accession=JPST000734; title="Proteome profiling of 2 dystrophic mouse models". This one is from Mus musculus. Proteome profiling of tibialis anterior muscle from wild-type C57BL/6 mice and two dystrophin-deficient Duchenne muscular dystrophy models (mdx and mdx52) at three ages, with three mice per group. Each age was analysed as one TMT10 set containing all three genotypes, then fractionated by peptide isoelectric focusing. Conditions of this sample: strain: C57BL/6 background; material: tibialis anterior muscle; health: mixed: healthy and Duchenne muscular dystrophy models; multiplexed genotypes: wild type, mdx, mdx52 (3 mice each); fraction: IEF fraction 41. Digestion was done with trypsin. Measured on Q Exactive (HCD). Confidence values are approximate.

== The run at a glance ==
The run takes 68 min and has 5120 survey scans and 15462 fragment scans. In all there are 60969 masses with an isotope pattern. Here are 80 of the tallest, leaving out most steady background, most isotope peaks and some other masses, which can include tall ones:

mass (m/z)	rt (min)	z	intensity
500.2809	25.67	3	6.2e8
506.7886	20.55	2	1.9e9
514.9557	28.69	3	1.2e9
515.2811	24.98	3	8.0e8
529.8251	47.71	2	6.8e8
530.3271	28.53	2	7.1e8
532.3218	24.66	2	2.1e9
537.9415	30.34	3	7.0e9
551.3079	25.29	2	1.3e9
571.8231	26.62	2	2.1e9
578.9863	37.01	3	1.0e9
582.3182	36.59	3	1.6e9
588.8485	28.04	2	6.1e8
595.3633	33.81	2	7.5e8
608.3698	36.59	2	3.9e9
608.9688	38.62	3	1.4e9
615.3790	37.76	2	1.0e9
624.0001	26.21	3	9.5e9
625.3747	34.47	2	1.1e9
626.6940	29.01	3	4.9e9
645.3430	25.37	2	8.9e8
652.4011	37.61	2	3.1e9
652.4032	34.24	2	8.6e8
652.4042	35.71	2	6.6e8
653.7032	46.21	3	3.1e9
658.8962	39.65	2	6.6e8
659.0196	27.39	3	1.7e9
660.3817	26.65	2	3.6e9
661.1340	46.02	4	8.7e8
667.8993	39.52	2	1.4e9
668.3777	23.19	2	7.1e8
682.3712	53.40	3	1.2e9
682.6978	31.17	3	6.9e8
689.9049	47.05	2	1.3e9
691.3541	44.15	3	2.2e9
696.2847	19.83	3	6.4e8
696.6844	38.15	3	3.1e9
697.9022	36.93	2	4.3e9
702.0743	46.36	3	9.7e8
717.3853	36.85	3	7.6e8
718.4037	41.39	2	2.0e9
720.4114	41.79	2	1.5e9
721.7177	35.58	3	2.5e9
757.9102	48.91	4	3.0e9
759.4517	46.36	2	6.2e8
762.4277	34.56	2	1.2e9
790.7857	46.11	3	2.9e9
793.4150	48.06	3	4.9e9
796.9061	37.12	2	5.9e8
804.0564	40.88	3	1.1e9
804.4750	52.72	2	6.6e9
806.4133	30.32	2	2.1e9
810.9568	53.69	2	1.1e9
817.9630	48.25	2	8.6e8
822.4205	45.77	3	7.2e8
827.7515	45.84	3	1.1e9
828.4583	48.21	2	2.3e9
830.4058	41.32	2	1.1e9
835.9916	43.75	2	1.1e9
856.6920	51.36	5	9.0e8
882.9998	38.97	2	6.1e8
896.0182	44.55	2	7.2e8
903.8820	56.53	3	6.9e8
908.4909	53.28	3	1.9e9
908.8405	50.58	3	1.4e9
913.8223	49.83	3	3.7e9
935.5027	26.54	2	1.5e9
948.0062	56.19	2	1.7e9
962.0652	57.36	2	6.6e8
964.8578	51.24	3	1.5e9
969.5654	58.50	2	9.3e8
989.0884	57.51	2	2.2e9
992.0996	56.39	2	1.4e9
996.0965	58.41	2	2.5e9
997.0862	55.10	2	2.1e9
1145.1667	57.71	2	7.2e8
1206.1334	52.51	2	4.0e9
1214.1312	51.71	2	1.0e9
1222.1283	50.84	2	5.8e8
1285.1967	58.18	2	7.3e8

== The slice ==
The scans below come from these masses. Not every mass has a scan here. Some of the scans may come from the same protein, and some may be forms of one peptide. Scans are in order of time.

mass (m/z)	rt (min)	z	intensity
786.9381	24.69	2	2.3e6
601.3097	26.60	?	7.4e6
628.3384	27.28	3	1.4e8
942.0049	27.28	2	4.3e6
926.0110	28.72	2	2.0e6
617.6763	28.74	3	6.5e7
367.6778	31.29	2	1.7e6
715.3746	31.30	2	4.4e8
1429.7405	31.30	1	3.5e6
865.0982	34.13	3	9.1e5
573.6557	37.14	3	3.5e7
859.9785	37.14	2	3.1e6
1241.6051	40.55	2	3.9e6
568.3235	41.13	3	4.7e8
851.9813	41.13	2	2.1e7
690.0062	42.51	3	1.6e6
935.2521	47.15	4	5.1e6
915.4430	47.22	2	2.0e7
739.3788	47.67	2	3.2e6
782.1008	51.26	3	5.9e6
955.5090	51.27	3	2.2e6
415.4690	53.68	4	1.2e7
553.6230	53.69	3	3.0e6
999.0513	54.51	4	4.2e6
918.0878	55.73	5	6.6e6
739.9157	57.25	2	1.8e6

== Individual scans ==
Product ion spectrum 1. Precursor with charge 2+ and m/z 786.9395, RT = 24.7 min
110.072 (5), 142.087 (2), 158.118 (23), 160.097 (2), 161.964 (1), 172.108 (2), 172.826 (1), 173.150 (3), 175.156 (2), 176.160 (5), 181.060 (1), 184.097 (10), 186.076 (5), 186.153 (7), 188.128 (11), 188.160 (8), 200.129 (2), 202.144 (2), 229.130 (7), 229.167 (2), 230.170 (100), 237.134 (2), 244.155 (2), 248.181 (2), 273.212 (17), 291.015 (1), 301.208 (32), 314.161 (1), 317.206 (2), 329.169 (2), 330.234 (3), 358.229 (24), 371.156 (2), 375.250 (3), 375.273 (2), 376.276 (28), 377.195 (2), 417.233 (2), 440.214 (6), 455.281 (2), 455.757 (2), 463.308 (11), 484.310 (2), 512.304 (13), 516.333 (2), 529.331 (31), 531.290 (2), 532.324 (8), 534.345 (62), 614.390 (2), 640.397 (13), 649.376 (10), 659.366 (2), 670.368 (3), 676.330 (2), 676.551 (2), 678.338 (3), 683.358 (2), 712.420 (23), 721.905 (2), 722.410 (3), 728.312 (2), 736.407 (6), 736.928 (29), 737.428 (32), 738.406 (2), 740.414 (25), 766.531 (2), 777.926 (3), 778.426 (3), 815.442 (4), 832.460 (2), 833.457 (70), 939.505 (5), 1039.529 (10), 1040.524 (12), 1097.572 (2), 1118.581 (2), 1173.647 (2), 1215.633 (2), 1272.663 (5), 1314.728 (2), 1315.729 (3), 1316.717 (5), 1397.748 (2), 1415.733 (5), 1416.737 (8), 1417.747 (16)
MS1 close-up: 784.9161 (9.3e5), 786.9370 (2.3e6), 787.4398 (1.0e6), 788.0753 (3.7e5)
Identified fragments:
230.170,tag ion
273.212,a1
301.208,b1
330.234,a2
358.229,b2
371.156,int(PSDA)
376.276,y1
417.233,y6²⁺
440.214,int(GPGK[+100.0160])
455.281,b3
463.308,y2
484.310,a4
512.304,b4
516.333,y3-H2O
531.290,y7²⁺
534.345,y3
649.376,y4
712.420,a5
722.410,b5-H2O
736.407,y5
740.414,b5
777.926,prec-H2O²⁺
778.426,prec-NH3²⁺
815.442,y6-H2O
833.457,y6
1039.529,b8
1040.524,b8 M+1
1118.581,y8
1215.633,y9
1272.663,y10
Putative peptide: [+229.1629]-AGPGK[+100.0160]PSDASK[+229.1629] (confidence 90%)

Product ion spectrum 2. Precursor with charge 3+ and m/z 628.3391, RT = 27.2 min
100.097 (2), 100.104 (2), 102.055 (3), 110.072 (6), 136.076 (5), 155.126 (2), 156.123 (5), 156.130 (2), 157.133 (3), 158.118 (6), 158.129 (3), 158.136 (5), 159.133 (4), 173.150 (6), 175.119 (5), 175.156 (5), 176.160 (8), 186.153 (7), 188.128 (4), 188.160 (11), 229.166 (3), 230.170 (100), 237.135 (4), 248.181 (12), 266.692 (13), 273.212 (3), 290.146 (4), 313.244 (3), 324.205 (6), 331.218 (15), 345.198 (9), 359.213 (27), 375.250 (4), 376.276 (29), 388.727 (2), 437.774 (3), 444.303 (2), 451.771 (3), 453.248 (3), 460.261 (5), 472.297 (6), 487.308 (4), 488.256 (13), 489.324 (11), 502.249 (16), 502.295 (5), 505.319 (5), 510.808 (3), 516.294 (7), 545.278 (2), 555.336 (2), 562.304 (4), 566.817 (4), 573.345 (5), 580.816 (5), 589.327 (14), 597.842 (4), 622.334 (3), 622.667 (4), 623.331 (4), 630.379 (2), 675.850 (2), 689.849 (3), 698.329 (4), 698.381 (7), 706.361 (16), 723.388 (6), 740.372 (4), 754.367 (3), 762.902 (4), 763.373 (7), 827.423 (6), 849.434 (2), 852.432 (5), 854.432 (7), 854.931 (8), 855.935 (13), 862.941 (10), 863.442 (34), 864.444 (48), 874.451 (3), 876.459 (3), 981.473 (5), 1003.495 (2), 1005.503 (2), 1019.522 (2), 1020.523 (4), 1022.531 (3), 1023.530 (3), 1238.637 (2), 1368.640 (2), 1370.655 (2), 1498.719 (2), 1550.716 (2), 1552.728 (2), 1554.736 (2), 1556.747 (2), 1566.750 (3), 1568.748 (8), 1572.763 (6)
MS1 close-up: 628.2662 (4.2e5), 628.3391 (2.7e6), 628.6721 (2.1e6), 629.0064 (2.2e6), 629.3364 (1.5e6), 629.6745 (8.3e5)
Identified fragments:
102.055,imm(E)
230.170,tag ion
331.218,a1
359.213,b1
376.276,y1
451.771,b4²⁺
460.261,a2
487.308,y2-H2O
488.256,b2
505.319,y2
516.294,b5²⁺
545.278,b3
580.816,b6²⁺
622.334,prec-H2O³⁺
622.667,prec-NH3³⁺
689.849,b7²⁺
698.381,y7²⁺
706.361,y3-NH3
723.388,y3
754.367,b8²⁺
762.902,y8²⁺
852.432,y4
981.473,y5
Putative peptide: [+229.1629]-EEGK[+229.1629]EEW[+31.9898]EK[+229.1629] (confidence 90%)

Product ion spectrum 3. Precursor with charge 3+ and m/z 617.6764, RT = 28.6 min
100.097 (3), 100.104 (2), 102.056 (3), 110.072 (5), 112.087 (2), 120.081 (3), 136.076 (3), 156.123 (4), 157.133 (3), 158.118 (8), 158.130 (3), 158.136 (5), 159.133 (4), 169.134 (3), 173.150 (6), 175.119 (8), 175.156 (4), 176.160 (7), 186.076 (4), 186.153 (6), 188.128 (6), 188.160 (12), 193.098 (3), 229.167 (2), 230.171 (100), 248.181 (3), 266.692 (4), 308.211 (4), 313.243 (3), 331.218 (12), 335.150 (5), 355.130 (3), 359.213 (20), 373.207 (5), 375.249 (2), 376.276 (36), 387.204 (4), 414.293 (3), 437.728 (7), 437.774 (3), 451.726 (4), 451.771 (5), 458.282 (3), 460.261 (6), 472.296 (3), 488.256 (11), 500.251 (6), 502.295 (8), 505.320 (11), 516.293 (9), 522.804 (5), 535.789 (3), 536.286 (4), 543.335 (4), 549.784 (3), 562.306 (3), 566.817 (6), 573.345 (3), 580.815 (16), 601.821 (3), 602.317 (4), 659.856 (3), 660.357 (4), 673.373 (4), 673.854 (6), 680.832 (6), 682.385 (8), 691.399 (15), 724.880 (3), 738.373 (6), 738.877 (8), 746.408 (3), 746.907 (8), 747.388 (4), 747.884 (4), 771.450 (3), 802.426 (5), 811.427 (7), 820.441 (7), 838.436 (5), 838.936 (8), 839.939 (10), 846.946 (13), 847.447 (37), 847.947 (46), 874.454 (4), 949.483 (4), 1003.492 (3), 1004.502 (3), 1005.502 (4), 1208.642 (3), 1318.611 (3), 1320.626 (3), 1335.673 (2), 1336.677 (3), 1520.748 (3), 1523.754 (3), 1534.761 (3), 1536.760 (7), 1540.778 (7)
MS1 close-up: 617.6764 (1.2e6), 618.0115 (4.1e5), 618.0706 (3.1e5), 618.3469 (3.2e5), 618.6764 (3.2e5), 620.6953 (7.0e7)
Relative to scan 2, the neutral mass is about 31.99 Da lighter. Shared peaks include scan 2's b1, b2, b4²⁺, b5²⁺, b6²⁺, y1 and y2. Moved by the same mass, divided by the ion's charge: that scan's b7²⁺ to 673.854, b8²⁺ to 738.373, y3 to 691.399, y4 to 820.441, y5 to 949.483.
Identified fragments:
102.056,imm(E)
230.171,tag ion
331.218,a1
359.213,b1
376.276,y1
451.771,b4²⁺
460.261,a2
488.256,b2
505.320,y2
516.293,b5²⁺
580.815,b6²⁺
673.373,y7-H2O²⁺
673.854,b7²⁺
682.385,y7²⁺
691.399,y3
738.373,b8²⁺
738.877,b8²⁺ M+1
746.907,y8²⁺
802.426,y4-H2O
820.441,y4
949.483,y5
Putative peptide: [+229.1629]-EEGK[+229.1629]EEWEK[+229.1629] (confidence 99%)

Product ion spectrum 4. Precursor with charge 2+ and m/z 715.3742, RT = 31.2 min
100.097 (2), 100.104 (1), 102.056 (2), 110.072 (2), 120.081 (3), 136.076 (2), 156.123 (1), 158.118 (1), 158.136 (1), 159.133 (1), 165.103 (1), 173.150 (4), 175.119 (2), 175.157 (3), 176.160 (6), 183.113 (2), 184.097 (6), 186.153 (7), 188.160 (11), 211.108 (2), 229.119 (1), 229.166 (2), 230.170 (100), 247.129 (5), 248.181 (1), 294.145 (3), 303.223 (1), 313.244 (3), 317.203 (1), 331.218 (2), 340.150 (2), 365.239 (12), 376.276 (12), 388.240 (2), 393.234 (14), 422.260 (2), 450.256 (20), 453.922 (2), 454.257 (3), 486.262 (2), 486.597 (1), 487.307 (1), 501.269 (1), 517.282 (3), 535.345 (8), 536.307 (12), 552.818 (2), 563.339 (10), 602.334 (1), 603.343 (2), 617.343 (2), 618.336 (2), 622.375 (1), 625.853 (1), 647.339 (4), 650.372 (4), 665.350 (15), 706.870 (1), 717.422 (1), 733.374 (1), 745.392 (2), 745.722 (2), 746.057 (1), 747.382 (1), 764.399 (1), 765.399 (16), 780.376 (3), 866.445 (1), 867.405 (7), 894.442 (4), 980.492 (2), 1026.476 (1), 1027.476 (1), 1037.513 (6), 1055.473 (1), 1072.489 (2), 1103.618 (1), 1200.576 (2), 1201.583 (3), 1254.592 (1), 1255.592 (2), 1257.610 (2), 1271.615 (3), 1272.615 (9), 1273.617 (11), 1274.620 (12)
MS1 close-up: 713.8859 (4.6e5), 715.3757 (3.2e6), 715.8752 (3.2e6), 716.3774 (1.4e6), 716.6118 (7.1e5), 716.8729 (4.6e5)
Identified fragments:
102.056,imm(E)
136.076,imm(Y)
230.170,tag ion
365.239,a1
376.276,y1
393.234,b1
422.260,a2
450.256,b2
535.345,a3
536.307,y2
563.339,b3
622.375,a4
647.339,y3-H2O
650.372,b4
665.350,y3
747.382,b5-H2O
765.399,b5
780.376,y4
866.445,a6
867.405,y5
894.442,b6
980.492,y6
1037.513,y7
Putative peptide: [+229.1629]-YGISDEC[+57.0215]K[+229.1629] (confidence 99%)

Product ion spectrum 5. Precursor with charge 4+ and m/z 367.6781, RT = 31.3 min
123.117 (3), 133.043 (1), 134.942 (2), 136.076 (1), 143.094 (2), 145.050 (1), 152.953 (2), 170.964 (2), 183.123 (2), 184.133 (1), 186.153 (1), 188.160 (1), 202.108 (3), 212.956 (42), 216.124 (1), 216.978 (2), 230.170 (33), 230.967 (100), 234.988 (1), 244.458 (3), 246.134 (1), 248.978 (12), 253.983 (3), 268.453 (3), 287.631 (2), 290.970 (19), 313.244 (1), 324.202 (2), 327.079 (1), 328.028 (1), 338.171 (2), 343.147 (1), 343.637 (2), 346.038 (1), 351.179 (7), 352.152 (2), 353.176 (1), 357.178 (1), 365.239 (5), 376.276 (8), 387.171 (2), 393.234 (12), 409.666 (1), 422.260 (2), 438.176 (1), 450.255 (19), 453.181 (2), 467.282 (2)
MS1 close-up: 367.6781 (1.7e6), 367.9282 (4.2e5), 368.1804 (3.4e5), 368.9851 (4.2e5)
Relative to scan 4, this peptide measures about 37.95 Da heavier. Recurring here: scan 4's b1, b2 and y1.
Identified fragments:
133.043,imm(C(cam))
136.076,imm(Y)
230.170,tag ion
343.147,y3-H2O²⁺
343.637,y3-NH3²⁺
352.152,y3²⁺
365.239,a1
376.276,y1
393.234,b1
409.666,y4²⁺
422.260,a2
450.255,b2
453.181,y5²⁺
Putative peptide: [+229.1629]-YGISDEC[+57.0215]K[+229.1629], carrying a calcium ion in place of two protons (+37.947 Da) at an undetermined site (confidence 90%)

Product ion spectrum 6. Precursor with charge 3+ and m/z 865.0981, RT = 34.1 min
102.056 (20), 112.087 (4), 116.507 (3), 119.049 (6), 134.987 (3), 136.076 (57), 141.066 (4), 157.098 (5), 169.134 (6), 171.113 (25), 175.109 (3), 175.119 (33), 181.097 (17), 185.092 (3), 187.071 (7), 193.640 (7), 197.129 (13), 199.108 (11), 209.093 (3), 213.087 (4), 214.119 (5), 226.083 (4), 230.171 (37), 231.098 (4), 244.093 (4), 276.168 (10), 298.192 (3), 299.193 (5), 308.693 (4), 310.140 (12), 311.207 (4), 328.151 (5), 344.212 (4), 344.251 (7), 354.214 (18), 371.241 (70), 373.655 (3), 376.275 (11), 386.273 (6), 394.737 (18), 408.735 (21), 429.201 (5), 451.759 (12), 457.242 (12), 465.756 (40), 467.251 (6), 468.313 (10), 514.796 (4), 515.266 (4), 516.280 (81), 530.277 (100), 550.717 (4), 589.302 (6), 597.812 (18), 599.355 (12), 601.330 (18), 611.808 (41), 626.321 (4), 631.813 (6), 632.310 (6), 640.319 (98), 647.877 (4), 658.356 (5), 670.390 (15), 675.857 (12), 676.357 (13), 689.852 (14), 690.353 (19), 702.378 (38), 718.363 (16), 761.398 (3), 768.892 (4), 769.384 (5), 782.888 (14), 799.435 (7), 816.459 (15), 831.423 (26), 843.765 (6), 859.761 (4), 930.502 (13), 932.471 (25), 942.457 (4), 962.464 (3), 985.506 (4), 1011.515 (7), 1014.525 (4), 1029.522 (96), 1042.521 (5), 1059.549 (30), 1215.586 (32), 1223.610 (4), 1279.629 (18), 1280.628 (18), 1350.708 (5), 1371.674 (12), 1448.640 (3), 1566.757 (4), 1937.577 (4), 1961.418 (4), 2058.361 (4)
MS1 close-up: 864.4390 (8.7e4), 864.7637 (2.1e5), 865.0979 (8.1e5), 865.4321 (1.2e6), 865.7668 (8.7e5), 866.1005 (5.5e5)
Identified fragments:
102.056,imm(E)
112.087,imm(R-NH3)
136.076,imm(Y)
157.098,int(GV)
169.134,int(PV-CO)
171.113,int(PT-CO)
175.119,y1
181.097,int(PT-H2O)
187.071,int(GE)
193.640,b1²⁺
197.129,int(PV)
199.108,int(PT)
213.087,int(TE-H2O)
214.119,int(GVG)
226.083,int(EN-H2O)
230.171,tag ion
231.098,int(TE)
244.093,int(EN)
308.693,b3²⁺
310.140,int(EPT-H2O)
328.151,int(EPT)
344.212,b4²⁺
354.214,y3-NH3
371.241,y3
386.273,b1
408.735,b5²⁺
429.201,int(PTET)
457.242,b6-NH3²⁺
465.756,b6²⁺
468.313,b2-NH3
515.266,y9²⁺
530.277,b7²⁺
599.355,b3-NH3
601.330,y5
611.808,b8²⁺
631.813,b9-NH3²⁺
632.310,b9-NH3²⁺ M+1
640.319,b9²⁺
670.390,b4-NH3
689.852,b10²⁺
690.353,b10²⁺ M+1
702.378,y6
718.363,b11²⁺
782.888,b12²⁺
799.435,b5-NH3
816.459,b5
831.423,y7
930.502,b6
932.471,y8
1011.515,y9-H2O
1029.522,y9
1042.521,b7-NH3
1059.549,b7
1215.586,y11
1279.629,b9
1280.628,b9 M+1
1371.674,y13
Putative peptide: [+229.1629]-RVMAENEYGVGEPTETTEPVR (confidence 99%)

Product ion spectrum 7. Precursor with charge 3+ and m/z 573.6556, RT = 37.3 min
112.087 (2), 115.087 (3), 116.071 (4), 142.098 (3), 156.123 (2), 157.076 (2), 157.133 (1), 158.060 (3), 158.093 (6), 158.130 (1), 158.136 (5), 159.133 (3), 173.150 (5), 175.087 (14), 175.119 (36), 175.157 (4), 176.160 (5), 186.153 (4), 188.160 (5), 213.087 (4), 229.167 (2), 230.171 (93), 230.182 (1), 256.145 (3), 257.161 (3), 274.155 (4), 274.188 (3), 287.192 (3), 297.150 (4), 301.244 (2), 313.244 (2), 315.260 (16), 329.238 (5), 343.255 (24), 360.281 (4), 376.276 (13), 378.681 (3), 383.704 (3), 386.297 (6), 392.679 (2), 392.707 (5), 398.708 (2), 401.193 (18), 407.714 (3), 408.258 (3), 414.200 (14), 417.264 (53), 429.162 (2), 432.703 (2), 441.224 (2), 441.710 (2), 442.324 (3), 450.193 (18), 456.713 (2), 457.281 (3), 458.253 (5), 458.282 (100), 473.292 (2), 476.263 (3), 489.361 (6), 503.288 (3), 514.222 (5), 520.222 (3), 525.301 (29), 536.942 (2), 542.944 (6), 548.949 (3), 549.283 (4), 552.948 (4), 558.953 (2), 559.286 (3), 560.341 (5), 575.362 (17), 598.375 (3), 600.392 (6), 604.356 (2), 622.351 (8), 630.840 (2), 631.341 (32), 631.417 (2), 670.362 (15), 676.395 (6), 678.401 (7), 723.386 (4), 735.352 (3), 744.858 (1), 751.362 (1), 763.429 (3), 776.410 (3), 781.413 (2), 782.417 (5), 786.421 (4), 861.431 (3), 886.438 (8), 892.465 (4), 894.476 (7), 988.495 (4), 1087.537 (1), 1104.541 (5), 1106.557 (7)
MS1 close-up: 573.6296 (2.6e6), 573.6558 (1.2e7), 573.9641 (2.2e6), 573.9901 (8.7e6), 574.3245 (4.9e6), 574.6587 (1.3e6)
Identified fragments:
112.087,imm(R-NH3)
158.093,y1-NH3
175.119,y1
213.087,int(DP)
230.171,tag ion
257.161,y2-NH3
274.188,y2
315.260,a1
343.255,b1
417.264,y4²⁺
429.162,int(DPDT)
458.253,y3-H2O
458.282,b2
473.292,int(DK[+229.1629])
476.263,y3
525.301,y6²⁺
560.341,int(K[+229.1629]W[+15.9949])
622.351,b7²⁺
631.341,y8²⁺
670.362,b4
723.386,b8²⁺
776.410,int(TDK[+229.1629]W[+15.9949])
786.421,int(PDTDK[+229.1629])
886.438,b6
988.495,int(PDTDK[+229.1629]W[+15.9949])
Putative peptide: [+229.1629]-LDPDTDK[+229.1629]W[+15.9949]VR (confidence 90%)

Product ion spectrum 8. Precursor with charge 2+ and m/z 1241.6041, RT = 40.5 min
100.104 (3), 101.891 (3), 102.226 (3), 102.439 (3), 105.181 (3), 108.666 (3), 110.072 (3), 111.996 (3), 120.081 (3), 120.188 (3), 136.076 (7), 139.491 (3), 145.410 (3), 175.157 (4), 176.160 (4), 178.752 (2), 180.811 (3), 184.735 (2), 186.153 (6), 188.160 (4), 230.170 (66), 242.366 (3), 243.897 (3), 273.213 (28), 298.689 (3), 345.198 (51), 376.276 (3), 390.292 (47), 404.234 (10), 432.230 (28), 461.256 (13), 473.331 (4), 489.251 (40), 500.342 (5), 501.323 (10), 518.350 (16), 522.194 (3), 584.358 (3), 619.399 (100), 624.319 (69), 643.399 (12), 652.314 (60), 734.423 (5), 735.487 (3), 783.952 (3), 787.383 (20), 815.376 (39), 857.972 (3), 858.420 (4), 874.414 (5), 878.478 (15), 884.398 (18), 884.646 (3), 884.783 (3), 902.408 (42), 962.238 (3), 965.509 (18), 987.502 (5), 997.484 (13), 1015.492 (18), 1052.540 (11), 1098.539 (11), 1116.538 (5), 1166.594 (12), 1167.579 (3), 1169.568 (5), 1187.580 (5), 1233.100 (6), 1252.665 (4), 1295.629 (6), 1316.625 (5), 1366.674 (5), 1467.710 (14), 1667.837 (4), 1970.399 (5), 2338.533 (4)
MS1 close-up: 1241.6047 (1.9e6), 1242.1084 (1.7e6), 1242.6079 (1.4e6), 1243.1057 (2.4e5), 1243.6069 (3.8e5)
Identified fragments: none made
Putative peptide: not identified

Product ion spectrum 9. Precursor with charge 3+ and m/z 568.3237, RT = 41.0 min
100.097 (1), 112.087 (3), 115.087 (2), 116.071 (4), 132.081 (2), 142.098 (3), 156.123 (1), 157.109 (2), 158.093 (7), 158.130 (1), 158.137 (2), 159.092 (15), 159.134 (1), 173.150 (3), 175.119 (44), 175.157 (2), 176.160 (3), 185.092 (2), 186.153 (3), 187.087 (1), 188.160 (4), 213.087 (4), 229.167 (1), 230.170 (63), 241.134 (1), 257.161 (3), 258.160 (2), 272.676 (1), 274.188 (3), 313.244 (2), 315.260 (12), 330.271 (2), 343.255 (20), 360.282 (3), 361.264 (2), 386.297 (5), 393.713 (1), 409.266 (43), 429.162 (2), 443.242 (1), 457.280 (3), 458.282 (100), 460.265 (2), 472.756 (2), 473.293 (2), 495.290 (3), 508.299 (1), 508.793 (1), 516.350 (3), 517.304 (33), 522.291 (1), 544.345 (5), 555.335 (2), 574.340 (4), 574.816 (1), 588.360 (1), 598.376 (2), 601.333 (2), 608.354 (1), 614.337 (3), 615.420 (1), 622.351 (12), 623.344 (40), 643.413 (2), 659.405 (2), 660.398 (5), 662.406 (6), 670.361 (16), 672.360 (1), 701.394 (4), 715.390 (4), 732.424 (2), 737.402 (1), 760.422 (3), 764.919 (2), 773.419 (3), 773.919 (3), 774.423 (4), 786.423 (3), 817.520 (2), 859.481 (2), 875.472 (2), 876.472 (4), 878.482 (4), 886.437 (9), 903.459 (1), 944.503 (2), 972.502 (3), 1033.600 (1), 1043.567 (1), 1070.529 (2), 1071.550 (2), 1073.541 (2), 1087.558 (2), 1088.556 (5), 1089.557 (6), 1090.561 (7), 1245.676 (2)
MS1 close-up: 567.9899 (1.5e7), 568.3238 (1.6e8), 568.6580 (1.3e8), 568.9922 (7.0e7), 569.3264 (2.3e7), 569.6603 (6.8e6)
Compared with scan 7, the neutral mass is about 16.00 Da lighter. Shared peaks include that scan's b1, b2, b4, b6, b7²⁺, y1 and y2. Moved by the same mass, divided by the ion's charge: that scan's b8²⁺ to 715.390, y3 to 460.265, y4²⁺ to 409.266, y6²⁺ to 517.304, y8²⁺ to 623.344.
Identified fragments:
112.087,imm(R-NH3)
157.109,y1-H2O
158.093,y1-NH3
159.092,imm(W)
175.119,y1
185.092,int(DP-CO)
213.087,int(DP)
230.170,tag ion
257.161,y2-NH3
274.188,y2
315.260,a1
343.255,b1
409.266,y4²⁺
429.162,int(DPDT)
443.242,y3-NH3
458.282,b2
460.265,y3
473.293,int(DK[+229.1629])
508.299,y6-H2O²⁺
508.793,y6-NH3²⁺
516.350,int(K[+229.1629]W-CO)
517.304,y6²⁺
544.345,int(K[+229.1629]W)
555.335,b3
574.340,int(TDK[+229.1629])
574.816,y7²⁺
614.337,y8-H2O²⁺
622.351,b7²⁺
623.344,y8²⁺
643.413,int(K[+229.1629]WV)
670.361,b4
715.390,b8²⁺
760.422,int(TDK[+229.1629]W)
764.919,b9²⁺
786.423,int(PDTDK[+229.1629])
817.520,y4
886.437,b6
972.502,int(PDTDK[+229.1629]W)
1033.600,y6
1245.676,y8
Putative peptide: [+229.1629]-LDPDTDK[+229.1629]WVR (confidence 99%)

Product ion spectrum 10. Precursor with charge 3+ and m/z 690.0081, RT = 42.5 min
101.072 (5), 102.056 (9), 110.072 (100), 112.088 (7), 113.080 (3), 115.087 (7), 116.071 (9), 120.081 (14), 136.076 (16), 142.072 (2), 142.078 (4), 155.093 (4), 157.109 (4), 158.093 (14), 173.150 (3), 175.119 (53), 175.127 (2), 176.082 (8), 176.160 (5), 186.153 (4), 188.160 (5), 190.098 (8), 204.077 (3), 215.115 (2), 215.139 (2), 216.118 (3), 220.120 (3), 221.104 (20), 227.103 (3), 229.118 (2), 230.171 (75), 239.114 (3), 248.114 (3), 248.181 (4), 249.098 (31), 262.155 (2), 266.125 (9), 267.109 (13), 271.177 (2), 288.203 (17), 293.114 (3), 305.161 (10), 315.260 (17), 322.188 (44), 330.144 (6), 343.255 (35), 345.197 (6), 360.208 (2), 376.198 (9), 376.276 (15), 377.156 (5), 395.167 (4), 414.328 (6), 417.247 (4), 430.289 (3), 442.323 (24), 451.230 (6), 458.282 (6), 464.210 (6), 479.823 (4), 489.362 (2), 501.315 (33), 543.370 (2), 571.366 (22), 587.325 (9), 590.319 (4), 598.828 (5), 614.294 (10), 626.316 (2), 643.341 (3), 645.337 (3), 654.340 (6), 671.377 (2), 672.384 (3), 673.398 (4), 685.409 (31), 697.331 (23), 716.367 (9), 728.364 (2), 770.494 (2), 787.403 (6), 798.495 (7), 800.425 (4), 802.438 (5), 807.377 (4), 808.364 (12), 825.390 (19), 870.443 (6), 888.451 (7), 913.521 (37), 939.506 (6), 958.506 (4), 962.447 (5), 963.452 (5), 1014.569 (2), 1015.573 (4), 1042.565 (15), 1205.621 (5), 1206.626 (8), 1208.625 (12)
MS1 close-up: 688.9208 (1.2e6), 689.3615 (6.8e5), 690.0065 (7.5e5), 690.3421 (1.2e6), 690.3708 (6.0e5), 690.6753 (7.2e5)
Identified fragments:
101.072,imm(Q)
102.056,imm(E)
110.072,imm(H)
112.088,imm(R-NH3)
120.081,imm(F)
136.076,imm(Y)
157.109,y1-H2O
158.093,y1-NH3
175.119,y1
229.118,int(VE)
230.171,tag ion
239.114,int(EH-CO)
249.098,int(EH-H2O)
266.125,int(HQ)
267.109,int(EH)
293.114,int(YE)
305.161,y2-NH3
315.260,a1
322.188,y2
343.255,b1
377.156,int(EHQ-H2O)
395.167,int(EHQ)
414.328,a2
442.323,b2
451.230,y3
543.370,a3
571.366,b3
590.319,b8²⁺
614.294,y4
645.337,b9-H2O²⁺
654.340,b9²⁺
685.409,b4
697.331,y5-CH4SO
770.494,a5
798.495,b5
825.390,y6-CH4SO
913.521,b6
962.447,y7-CH4SO
963.452,y7-CH4SO M+1
1014.569,a7
1042.565,b7
Putative peptide: [+229.1629]-LVENLDEHQM[+15.9949]YEFR (confidence 99%)

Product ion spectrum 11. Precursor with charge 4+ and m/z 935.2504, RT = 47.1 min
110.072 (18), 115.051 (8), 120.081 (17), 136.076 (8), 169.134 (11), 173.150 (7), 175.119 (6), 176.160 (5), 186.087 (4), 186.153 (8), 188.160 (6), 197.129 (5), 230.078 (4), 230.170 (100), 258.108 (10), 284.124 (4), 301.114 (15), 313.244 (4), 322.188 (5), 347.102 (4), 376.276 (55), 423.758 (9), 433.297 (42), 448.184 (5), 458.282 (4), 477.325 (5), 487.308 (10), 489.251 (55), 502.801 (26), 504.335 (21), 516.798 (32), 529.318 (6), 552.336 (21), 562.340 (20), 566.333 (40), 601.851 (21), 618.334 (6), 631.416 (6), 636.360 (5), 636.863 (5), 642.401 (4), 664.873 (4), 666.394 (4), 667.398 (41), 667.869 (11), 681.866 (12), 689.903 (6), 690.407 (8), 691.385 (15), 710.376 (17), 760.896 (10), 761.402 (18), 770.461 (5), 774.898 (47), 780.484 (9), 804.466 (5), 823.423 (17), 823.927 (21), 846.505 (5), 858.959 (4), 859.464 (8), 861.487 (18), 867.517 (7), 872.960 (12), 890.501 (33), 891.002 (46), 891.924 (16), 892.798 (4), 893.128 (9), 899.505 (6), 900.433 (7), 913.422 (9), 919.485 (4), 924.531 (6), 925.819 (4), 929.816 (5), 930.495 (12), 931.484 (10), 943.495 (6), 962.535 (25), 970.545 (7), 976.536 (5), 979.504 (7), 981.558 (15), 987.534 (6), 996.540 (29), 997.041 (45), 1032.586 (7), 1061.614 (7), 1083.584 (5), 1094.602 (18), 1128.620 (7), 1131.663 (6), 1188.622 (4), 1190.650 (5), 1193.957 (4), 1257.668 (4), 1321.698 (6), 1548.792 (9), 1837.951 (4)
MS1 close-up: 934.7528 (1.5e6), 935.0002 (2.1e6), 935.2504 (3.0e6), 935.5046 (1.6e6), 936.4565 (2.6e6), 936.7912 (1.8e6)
Identified fragments:
169.134,int(PV-CO)
197.129,int(PV)
230.170,tag ion
284.124,int(GEP)
347.102,int(C[+57.0215]GE)
376.276,y1
423.758,b4²⁺
433.297,y2
489.251,b3
516.798,b5²⁺
562.340,y3
566.333,b6²⁺
601.851,b7²⁺
681.866,b8²⁺
691.385,y4
710.376,b9²⁺
774.898,b10²⁺
804.466,y5
823.423,b11²⁺
823.927,b11²⁺ M+1
846.505,b4
861.487,y6
867.517,int(PVPDTK[+229.1629])
872.960,b12²⁺
890.501,y12²⁺
891.002,y12²⁺ M+1
930.495,prec-NH3⁴⁺
962.535,y7
987.534,y14-H2O²⁺
996.540,y14²⁺
997.041,y14²⁺ M+1
1032.586,b5
1061.614,y8
1094.602,y16²⁺
1131.663,b6
1190.650,y9
1321.698,y10
1548.792,b10
Putative peptide: [+229.1629]-GSDK[+229.1629]WVAC[+57.0215]GEPVPDTK[+229.1629]MEVTGLEEGK[+229.1629] isolated at M+2 (confidence 99%)

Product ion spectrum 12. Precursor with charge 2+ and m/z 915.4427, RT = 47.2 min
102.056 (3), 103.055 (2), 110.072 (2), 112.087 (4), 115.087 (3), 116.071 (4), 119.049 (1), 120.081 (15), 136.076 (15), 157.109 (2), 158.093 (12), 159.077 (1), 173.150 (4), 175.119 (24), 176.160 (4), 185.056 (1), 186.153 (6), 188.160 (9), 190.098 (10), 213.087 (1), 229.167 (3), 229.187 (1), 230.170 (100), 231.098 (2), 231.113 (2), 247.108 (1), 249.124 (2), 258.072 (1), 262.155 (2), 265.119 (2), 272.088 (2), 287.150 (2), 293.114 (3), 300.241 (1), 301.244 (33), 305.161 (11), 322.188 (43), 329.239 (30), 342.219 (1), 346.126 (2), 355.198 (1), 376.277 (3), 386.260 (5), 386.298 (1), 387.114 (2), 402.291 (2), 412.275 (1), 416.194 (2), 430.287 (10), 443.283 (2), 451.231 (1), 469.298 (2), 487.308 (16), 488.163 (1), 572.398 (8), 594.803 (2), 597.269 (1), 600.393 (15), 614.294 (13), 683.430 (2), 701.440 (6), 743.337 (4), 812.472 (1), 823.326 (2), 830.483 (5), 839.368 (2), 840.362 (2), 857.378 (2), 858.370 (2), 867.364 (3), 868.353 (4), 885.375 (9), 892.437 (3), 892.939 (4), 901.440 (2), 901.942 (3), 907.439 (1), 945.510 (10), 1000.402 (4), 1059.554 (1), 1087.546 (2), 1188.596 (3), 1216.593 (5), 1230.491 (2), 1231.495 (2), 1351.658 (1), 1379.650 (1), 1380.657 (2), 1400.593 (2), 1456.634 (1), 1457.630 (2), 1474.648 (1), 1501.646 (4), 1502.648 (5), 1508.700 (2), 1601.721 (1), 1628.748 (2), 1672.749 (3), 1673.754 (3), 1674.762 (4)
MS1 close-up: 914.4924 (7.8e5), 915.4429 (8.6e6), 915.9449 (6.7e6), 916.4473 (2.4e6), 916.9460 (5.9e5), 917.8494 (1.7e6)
Identified fragments:
102.056,imm(E)
112.087,imm(R-NH3)
120.081,imm(F)
136.076,imm(Y)
157.109,y1-H2O
158.093,y1-NH3
159.077,int(TG)
175.119,y1
213.087,int(TE-H2O)
230.170,tag ion
231.098,int(TE)
301.244,a1
305.161,y2-NH3
322.188,y2
329.239,b1
402.291,a2
412.275,b2-H2O
430.287,b2
469.298,b3-H2O
487.308,b3
572.398,a4
600.393,b4
683.430,b5-H2O
701.440,b5
812.472,b6-H2O
830.483,b6
1000.402,y7
1230.491,y9
1231.495,y9 M+1
1400.593,y11
1501.646,y12
1502.648,y12 M+1
1508.700,b11
Putative peptide: [+229.1629]-VTGLTEGC[+57.0215]EYFFR + a sodium ion in place of a proton (+21.982 Da) (site open) (confidence 90%)

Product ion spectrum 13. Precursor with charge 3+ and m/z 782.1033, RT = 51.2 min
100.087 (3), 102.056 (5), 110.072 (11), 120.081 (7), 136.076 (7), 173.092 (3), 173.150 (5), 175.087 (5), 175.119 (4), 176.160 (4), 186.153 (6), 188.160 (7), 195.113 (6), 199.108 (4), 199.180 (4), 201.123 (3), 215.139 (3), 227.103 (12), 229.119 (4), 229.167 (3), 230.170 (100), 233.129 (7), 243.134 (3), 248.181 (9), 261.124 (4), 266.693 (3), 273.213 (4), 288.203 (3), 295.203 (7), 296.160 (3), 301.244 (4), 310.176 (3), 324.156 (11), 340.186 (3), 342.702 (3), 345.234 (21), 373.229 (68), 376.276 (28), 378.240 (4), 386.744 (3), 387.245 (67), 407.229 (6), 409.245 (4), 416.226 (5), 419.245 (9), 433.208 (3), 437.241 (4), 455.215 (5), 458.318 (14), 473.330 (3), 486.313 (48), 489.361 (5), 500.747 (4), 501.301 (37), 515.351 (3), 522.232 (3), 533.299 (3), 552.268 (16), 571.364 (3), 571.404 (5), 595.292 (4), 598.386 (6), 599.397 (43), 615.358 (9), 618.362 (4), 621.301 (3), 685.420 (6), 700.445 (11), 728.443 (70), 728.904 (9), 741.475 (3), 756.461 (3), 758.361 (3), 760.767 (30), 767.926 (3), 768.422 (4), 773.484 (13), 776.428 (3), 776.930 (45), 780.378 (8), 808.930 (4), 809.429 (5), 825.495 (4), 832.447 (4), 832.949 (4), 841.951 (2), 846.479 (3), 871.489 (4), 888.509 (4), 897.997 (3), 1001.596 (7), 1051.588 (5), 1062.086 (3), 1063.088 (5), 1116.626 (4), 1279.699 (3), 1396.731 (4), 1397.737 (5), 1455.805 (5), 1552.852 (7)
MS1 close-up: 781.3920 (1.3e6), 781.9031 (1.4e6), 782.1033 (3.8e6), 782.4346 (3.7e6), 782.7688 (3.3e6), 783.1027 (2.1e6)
Identified fragments:
102.056,imm(E)
230.170,tag ion
266.693,y2²⁺
324.156,int(EPP)
340.186,int(LEP)
345.234,a1
373.229,b1
376.276,y1
387.245,y5-CH4SO²⁺
419.245,y5²⁺
437.241,int(LEPP)
455.215,int(PEID)
458.318,a2
486.313,b2
501.301,y7-CH4SO²⁺
515.351,y2-NH3
533.299,y7²⁺
552.268,int(PPEID)
571.404,a3
599.397,b3
700.445,a4
728.443,b4
760.767,prec-CH4SO³⁺
773.484,y5-CH4SO
776.428,prec-NH3³⁺
776.930,y12-CH4SO²⁺
808.930,y12²⁺
809.429,y12²⁺ M+1
825.495,b5
888.509,y6-CH4SO
1001.596,y7-CH4SO
1051.588,b7
1116.626,y8-CH4SO
1279.699,b9
1455.805,y11-CH4SO
1552.852,y12-CH4SO
Putative peptide: [+229.1629]-E[+14.0157]ILEPPEIDLDASM[+15.9949]RK[+229.1629] (confidence 90%)

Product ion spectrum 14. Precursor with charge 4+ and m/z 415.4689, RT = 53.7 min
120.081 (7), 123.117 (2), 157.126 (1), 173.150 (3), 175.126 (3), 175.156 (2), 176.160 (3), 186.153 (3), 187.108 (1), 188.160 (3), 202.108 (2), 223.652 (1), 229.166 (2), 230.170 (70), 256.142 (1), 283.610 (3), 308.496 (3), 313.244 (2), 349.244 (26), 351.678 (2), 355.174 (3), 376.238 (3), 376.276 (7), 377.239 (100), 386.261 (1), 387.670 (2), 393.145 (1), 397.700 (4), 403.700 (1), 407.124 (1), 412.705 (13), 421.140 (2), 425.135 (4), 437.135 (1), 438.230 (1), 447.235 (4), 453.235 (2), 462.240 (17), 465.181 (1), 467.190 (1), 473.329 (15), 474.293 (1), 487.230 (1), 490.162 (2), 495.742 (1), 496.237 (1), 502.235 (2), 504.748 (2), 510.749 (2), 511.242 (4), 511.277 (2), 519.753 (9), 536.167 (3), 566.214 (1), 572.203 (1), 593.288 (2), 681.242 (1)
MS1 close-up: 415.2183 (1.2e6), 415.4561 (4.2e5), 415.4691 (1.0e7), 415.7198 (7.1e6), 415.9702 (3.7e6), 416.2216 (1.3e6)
Identified fragments:
120.081,imm(F)
230.170,tag ion
349.244,a1
355.174,y4-H2O²⁺
376.276,y1
377.239,b1
403.700,y5-H2O²⁺
412.705,y5²⁺
453.235,y6-H2O²⁺
462.240,y6²⁺
473.329,y2
474.293,b2
510.749,y7-H2O²⁺
511.242,y7-NH3²⁺
519.753,y7²⁺
593.288,y8²⁺
Putative peptide: [+229.1629]-FPFDVPSEPK[+229.1629] with a calcium ion in place of two protons (+37.947 Da); the site is not settled (confidence 90%)

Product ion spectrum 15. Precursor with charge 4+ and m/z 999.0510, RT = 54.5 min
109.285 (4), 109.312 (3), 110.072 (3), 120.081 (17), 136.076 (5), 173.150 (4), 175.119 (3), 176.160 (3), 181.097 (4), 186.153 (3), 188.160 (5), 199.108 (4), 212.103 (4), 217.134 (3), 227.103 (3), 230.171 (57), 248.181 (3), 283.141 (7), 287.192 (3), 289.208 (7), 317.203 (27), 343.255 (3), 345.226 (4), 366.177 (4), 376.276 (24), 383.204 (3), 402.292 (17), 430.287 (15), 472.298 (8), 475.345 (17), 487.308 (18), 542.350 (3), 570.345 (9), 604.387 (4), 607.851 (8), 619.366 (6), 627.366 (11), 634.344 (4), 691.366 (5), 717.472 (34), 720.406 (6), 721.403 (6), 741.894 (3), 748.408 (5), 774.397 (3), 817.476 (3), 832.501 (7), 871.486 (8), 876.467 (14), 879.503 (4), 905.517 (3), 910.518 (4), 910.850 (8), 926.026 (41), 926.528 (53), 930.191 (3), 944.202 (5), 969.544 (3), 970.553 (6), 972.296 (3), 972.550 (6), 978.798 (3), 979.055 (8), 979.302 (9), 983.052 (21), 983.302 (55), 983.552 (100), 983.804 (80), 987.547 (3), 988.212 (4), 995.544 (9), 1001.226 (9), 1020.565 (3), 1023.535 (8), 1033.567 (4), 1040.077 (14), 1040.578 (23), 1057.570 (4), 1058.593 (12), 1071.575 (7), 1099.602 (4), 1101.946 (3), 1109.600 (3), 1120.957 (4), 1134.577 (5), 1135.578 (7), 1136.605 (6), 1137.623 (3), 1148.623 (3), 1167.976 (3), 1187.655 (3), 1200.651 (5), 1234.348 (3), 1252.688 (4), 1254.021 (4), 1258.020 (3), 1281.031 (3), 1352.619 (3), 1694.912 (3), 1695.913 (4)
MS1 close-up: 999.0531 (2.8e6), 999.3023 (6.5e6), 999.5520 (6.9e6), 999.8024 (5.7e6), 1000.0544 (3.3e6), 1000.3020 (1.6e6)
Identified fragments:
120.081,imm(F)
230.171,tag ion
283.141,int(PNA)
289.208,a1
317.203,b1
376.276,y1
383.204,int(PER)
402.292,a2
430.287,b2
475.345,y2
487.308,b3
570.345,b4-CH4SO
604.387,y3
607.851,y8²⁺
627.366,b5-CH4SO
634.344,b4
691.366,b5
717.472,y4
832.501,y5
871.486,b7-CH4SO
910.518,y22³⁺
910.850,y22³⁺ M+1
926.026,y14²⁺
926.528,y14²⁺ M+1
944.202,y23³⁺
970.553,b8-CH4SO
983.052,prec-CH4SO⁴⁺
983.302,prec-CH4SO⁴⁺ M+1
983.552,prec-CH4SO⁴⁺ M+2
983.804,prec-CH4SO⁴⁺ M+3
1040.578,y7-H2O
1058.593,y7
1099.602,b9-CH4SO
1200.651,b10-CH4SO
Putative peptide: [+229.1629]-SIGM[+15.9949]GPFVETPNALVIRDPITVPERPEDLEVK[+229.1629] (confidence 99%)

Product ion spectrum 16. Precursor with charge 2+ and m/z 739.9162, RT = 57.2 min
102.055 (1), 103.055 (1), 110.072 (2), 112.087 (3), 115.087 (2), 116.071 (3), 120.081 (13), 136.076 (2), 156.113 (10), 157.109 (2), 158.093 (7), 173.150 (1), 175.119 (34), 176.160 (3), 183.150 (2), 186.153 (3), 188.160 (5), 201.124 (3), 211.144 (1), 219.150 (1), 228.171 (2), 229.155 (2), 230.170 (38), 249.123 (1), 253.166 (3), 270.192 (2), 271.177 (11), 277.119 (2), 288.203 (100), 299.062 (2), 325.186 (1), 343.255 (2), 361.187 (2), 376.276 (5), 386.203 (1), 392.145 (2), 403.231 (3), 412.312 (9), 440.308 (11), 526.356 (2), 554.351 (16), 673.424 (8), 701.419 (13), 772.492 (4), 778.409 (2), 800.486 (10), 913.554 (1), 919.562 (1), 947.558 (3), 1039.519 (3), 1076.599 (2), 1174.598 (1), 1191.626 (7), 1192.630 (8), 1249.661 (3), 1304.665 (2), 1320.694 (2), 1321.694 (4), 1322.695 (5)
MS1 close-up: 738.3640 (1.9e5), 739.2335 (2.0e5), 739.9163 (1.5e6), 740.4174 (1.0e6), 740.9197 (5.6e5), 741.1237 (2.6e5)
Identified fragments:
102.055,imm(E)
112.087,imm(R-NH3)
120.081,imm(F)
157.109,y1-H2O
158.093,y1-NH3
175.119,y1
230.170,tag ion
249.123,int(FE-CO)
270.192,y2-H2O
271.177,y2-NH3
277.119,int(FE)
288.203,y2
361.187,int(NFV)
386.203,y3-NH3
392.145,int(FED)
403.231,y3
412.312,a2
440.308,b2
526.356,a3
554.351,b3
673.424,a4
701.419,b4
772.492,a5
778.409,y6
800.486,b5
919.562,a6
947.558,b6
1039.519,y8
1076.599,b7
1174.598,b8-NH3
1191.626,b8
1192.630,b8 M+1
Putative peptide: [+229.1629]-PINFVFEDIR (confidence 99%)

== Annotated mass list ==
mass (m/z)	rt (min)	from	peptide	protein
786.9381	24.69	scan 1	[+229.1629]-AGPGK[+100.0160]PSDASK[+229.1629]	Ttn
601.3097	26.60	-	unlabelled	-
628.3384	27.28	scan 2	[+229.1629]-EEGK[+229.1629]EEW[+31.9898]EK[+229.1629]	Ttn
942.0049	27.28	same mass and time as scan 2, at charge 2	[+229.1629]-EEGK[+229.1629]EEW[+31.9898]EK[+229.1629]	Ttn
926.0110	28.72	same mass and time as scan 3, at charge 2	[+229.1629]-EEGK[+229.1629]EEWEK[+229.1629]	Ttn
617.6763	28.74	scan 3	[+229.1629]-EEGK[+229.1629]EEWEK[+229.1629]	Ttn
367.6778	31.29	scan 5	[+229.1629]-YGISDEC[+57.0215]K[+229.1629] with a calcium ion in place of two protons (+37.947 Da); the site is not settled	Ttn
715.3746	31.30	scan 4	[+229.1629]-YGISDEC[+57.0215]K[+229.1629]	Ttn
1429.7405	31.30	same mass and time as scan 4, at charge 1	[+229.1629]-YGISDEC[+57.0215]K[+229.1629]	Ttn
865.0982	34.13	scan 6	[+229.1629]-RVMAENEYGVGEPTETTEPVR	Ttn
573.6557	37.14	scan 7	[+229.1629]-LDPDTDK[+229.1629]W[+15.9949]VR	Ttn
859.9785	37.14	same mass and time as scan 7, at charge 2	[+229.1629]-LDPDTDK[+229.1629]W[+15.9949]VR	Ttn
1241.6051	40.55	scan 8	unlabelled	-
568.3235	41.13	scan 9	[+229.1629]-LDPDTDK[+229.1629]WVR	Ttn
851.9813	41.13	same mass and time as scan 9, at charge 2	[+229.1629]-LDPDTDK[+229.1629]WVR	Ttn
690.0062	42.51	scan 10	[+229.1629]-LVENLDEHQM[+15.9949]YEFR	Ttn
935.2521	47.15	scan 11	[+229.1629]-GSDK[+229.1629]WVAC[+57.0215]GEPVPDTK[+229.1629]MEVTGLEEGK[+229.1629] isolated at M+2	Ttn
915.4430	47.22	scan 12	[+229.1629]-VTGLTEGC[+57.0215]EYFFR and a sodium ion in place of a proton (+21.982 Da), position not fixed by the fragments	Ttn
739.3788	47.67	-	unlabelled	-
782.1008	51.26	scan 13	[+229.1629]-E[+14.0157]ILEPPEIDLDASM[+15.9949]RK[+229.1629]	Ttn
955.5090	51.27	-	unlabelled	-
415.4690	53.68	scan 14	[+229.1629]-FPFDVPSEPK[+229.1629] and a calcium ion in place of two protons (+37.947 Da), position not fixed by the fragments	Ttn
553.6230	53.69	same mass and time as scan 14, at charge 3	[+229.1629]-FPFDVPSEPK[+229.1629], carrying a calcium ion in place of two protons (+37.947 Da) at an undetermined site	Ttn
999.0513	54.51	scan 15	[+229.1629]-SIGM[+15.9949]GPFVETPNALVIRDPITVPERPEDLEVK[+229.1629]	Ttn
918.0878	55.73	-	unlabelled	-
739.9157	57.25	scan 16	[+229.1629]-PINFVFEDIR	Ttn

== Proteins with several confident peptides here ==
- Scans 1, 2, 3, 4, 5, 6, 7, 9, 10, 11, 12, 13, 14, 15 and 16: 12 peptides of Titin (Ttn, A2ASS6). These scans cover residues 15419-15444, 15711-15720, 16594-16603, 17144-17157, 17368-17375, 18250-18258, 18484-18515, 20388-20403, 20876-20885, 21357-21367 and 22717-22749 of its 35213 residues.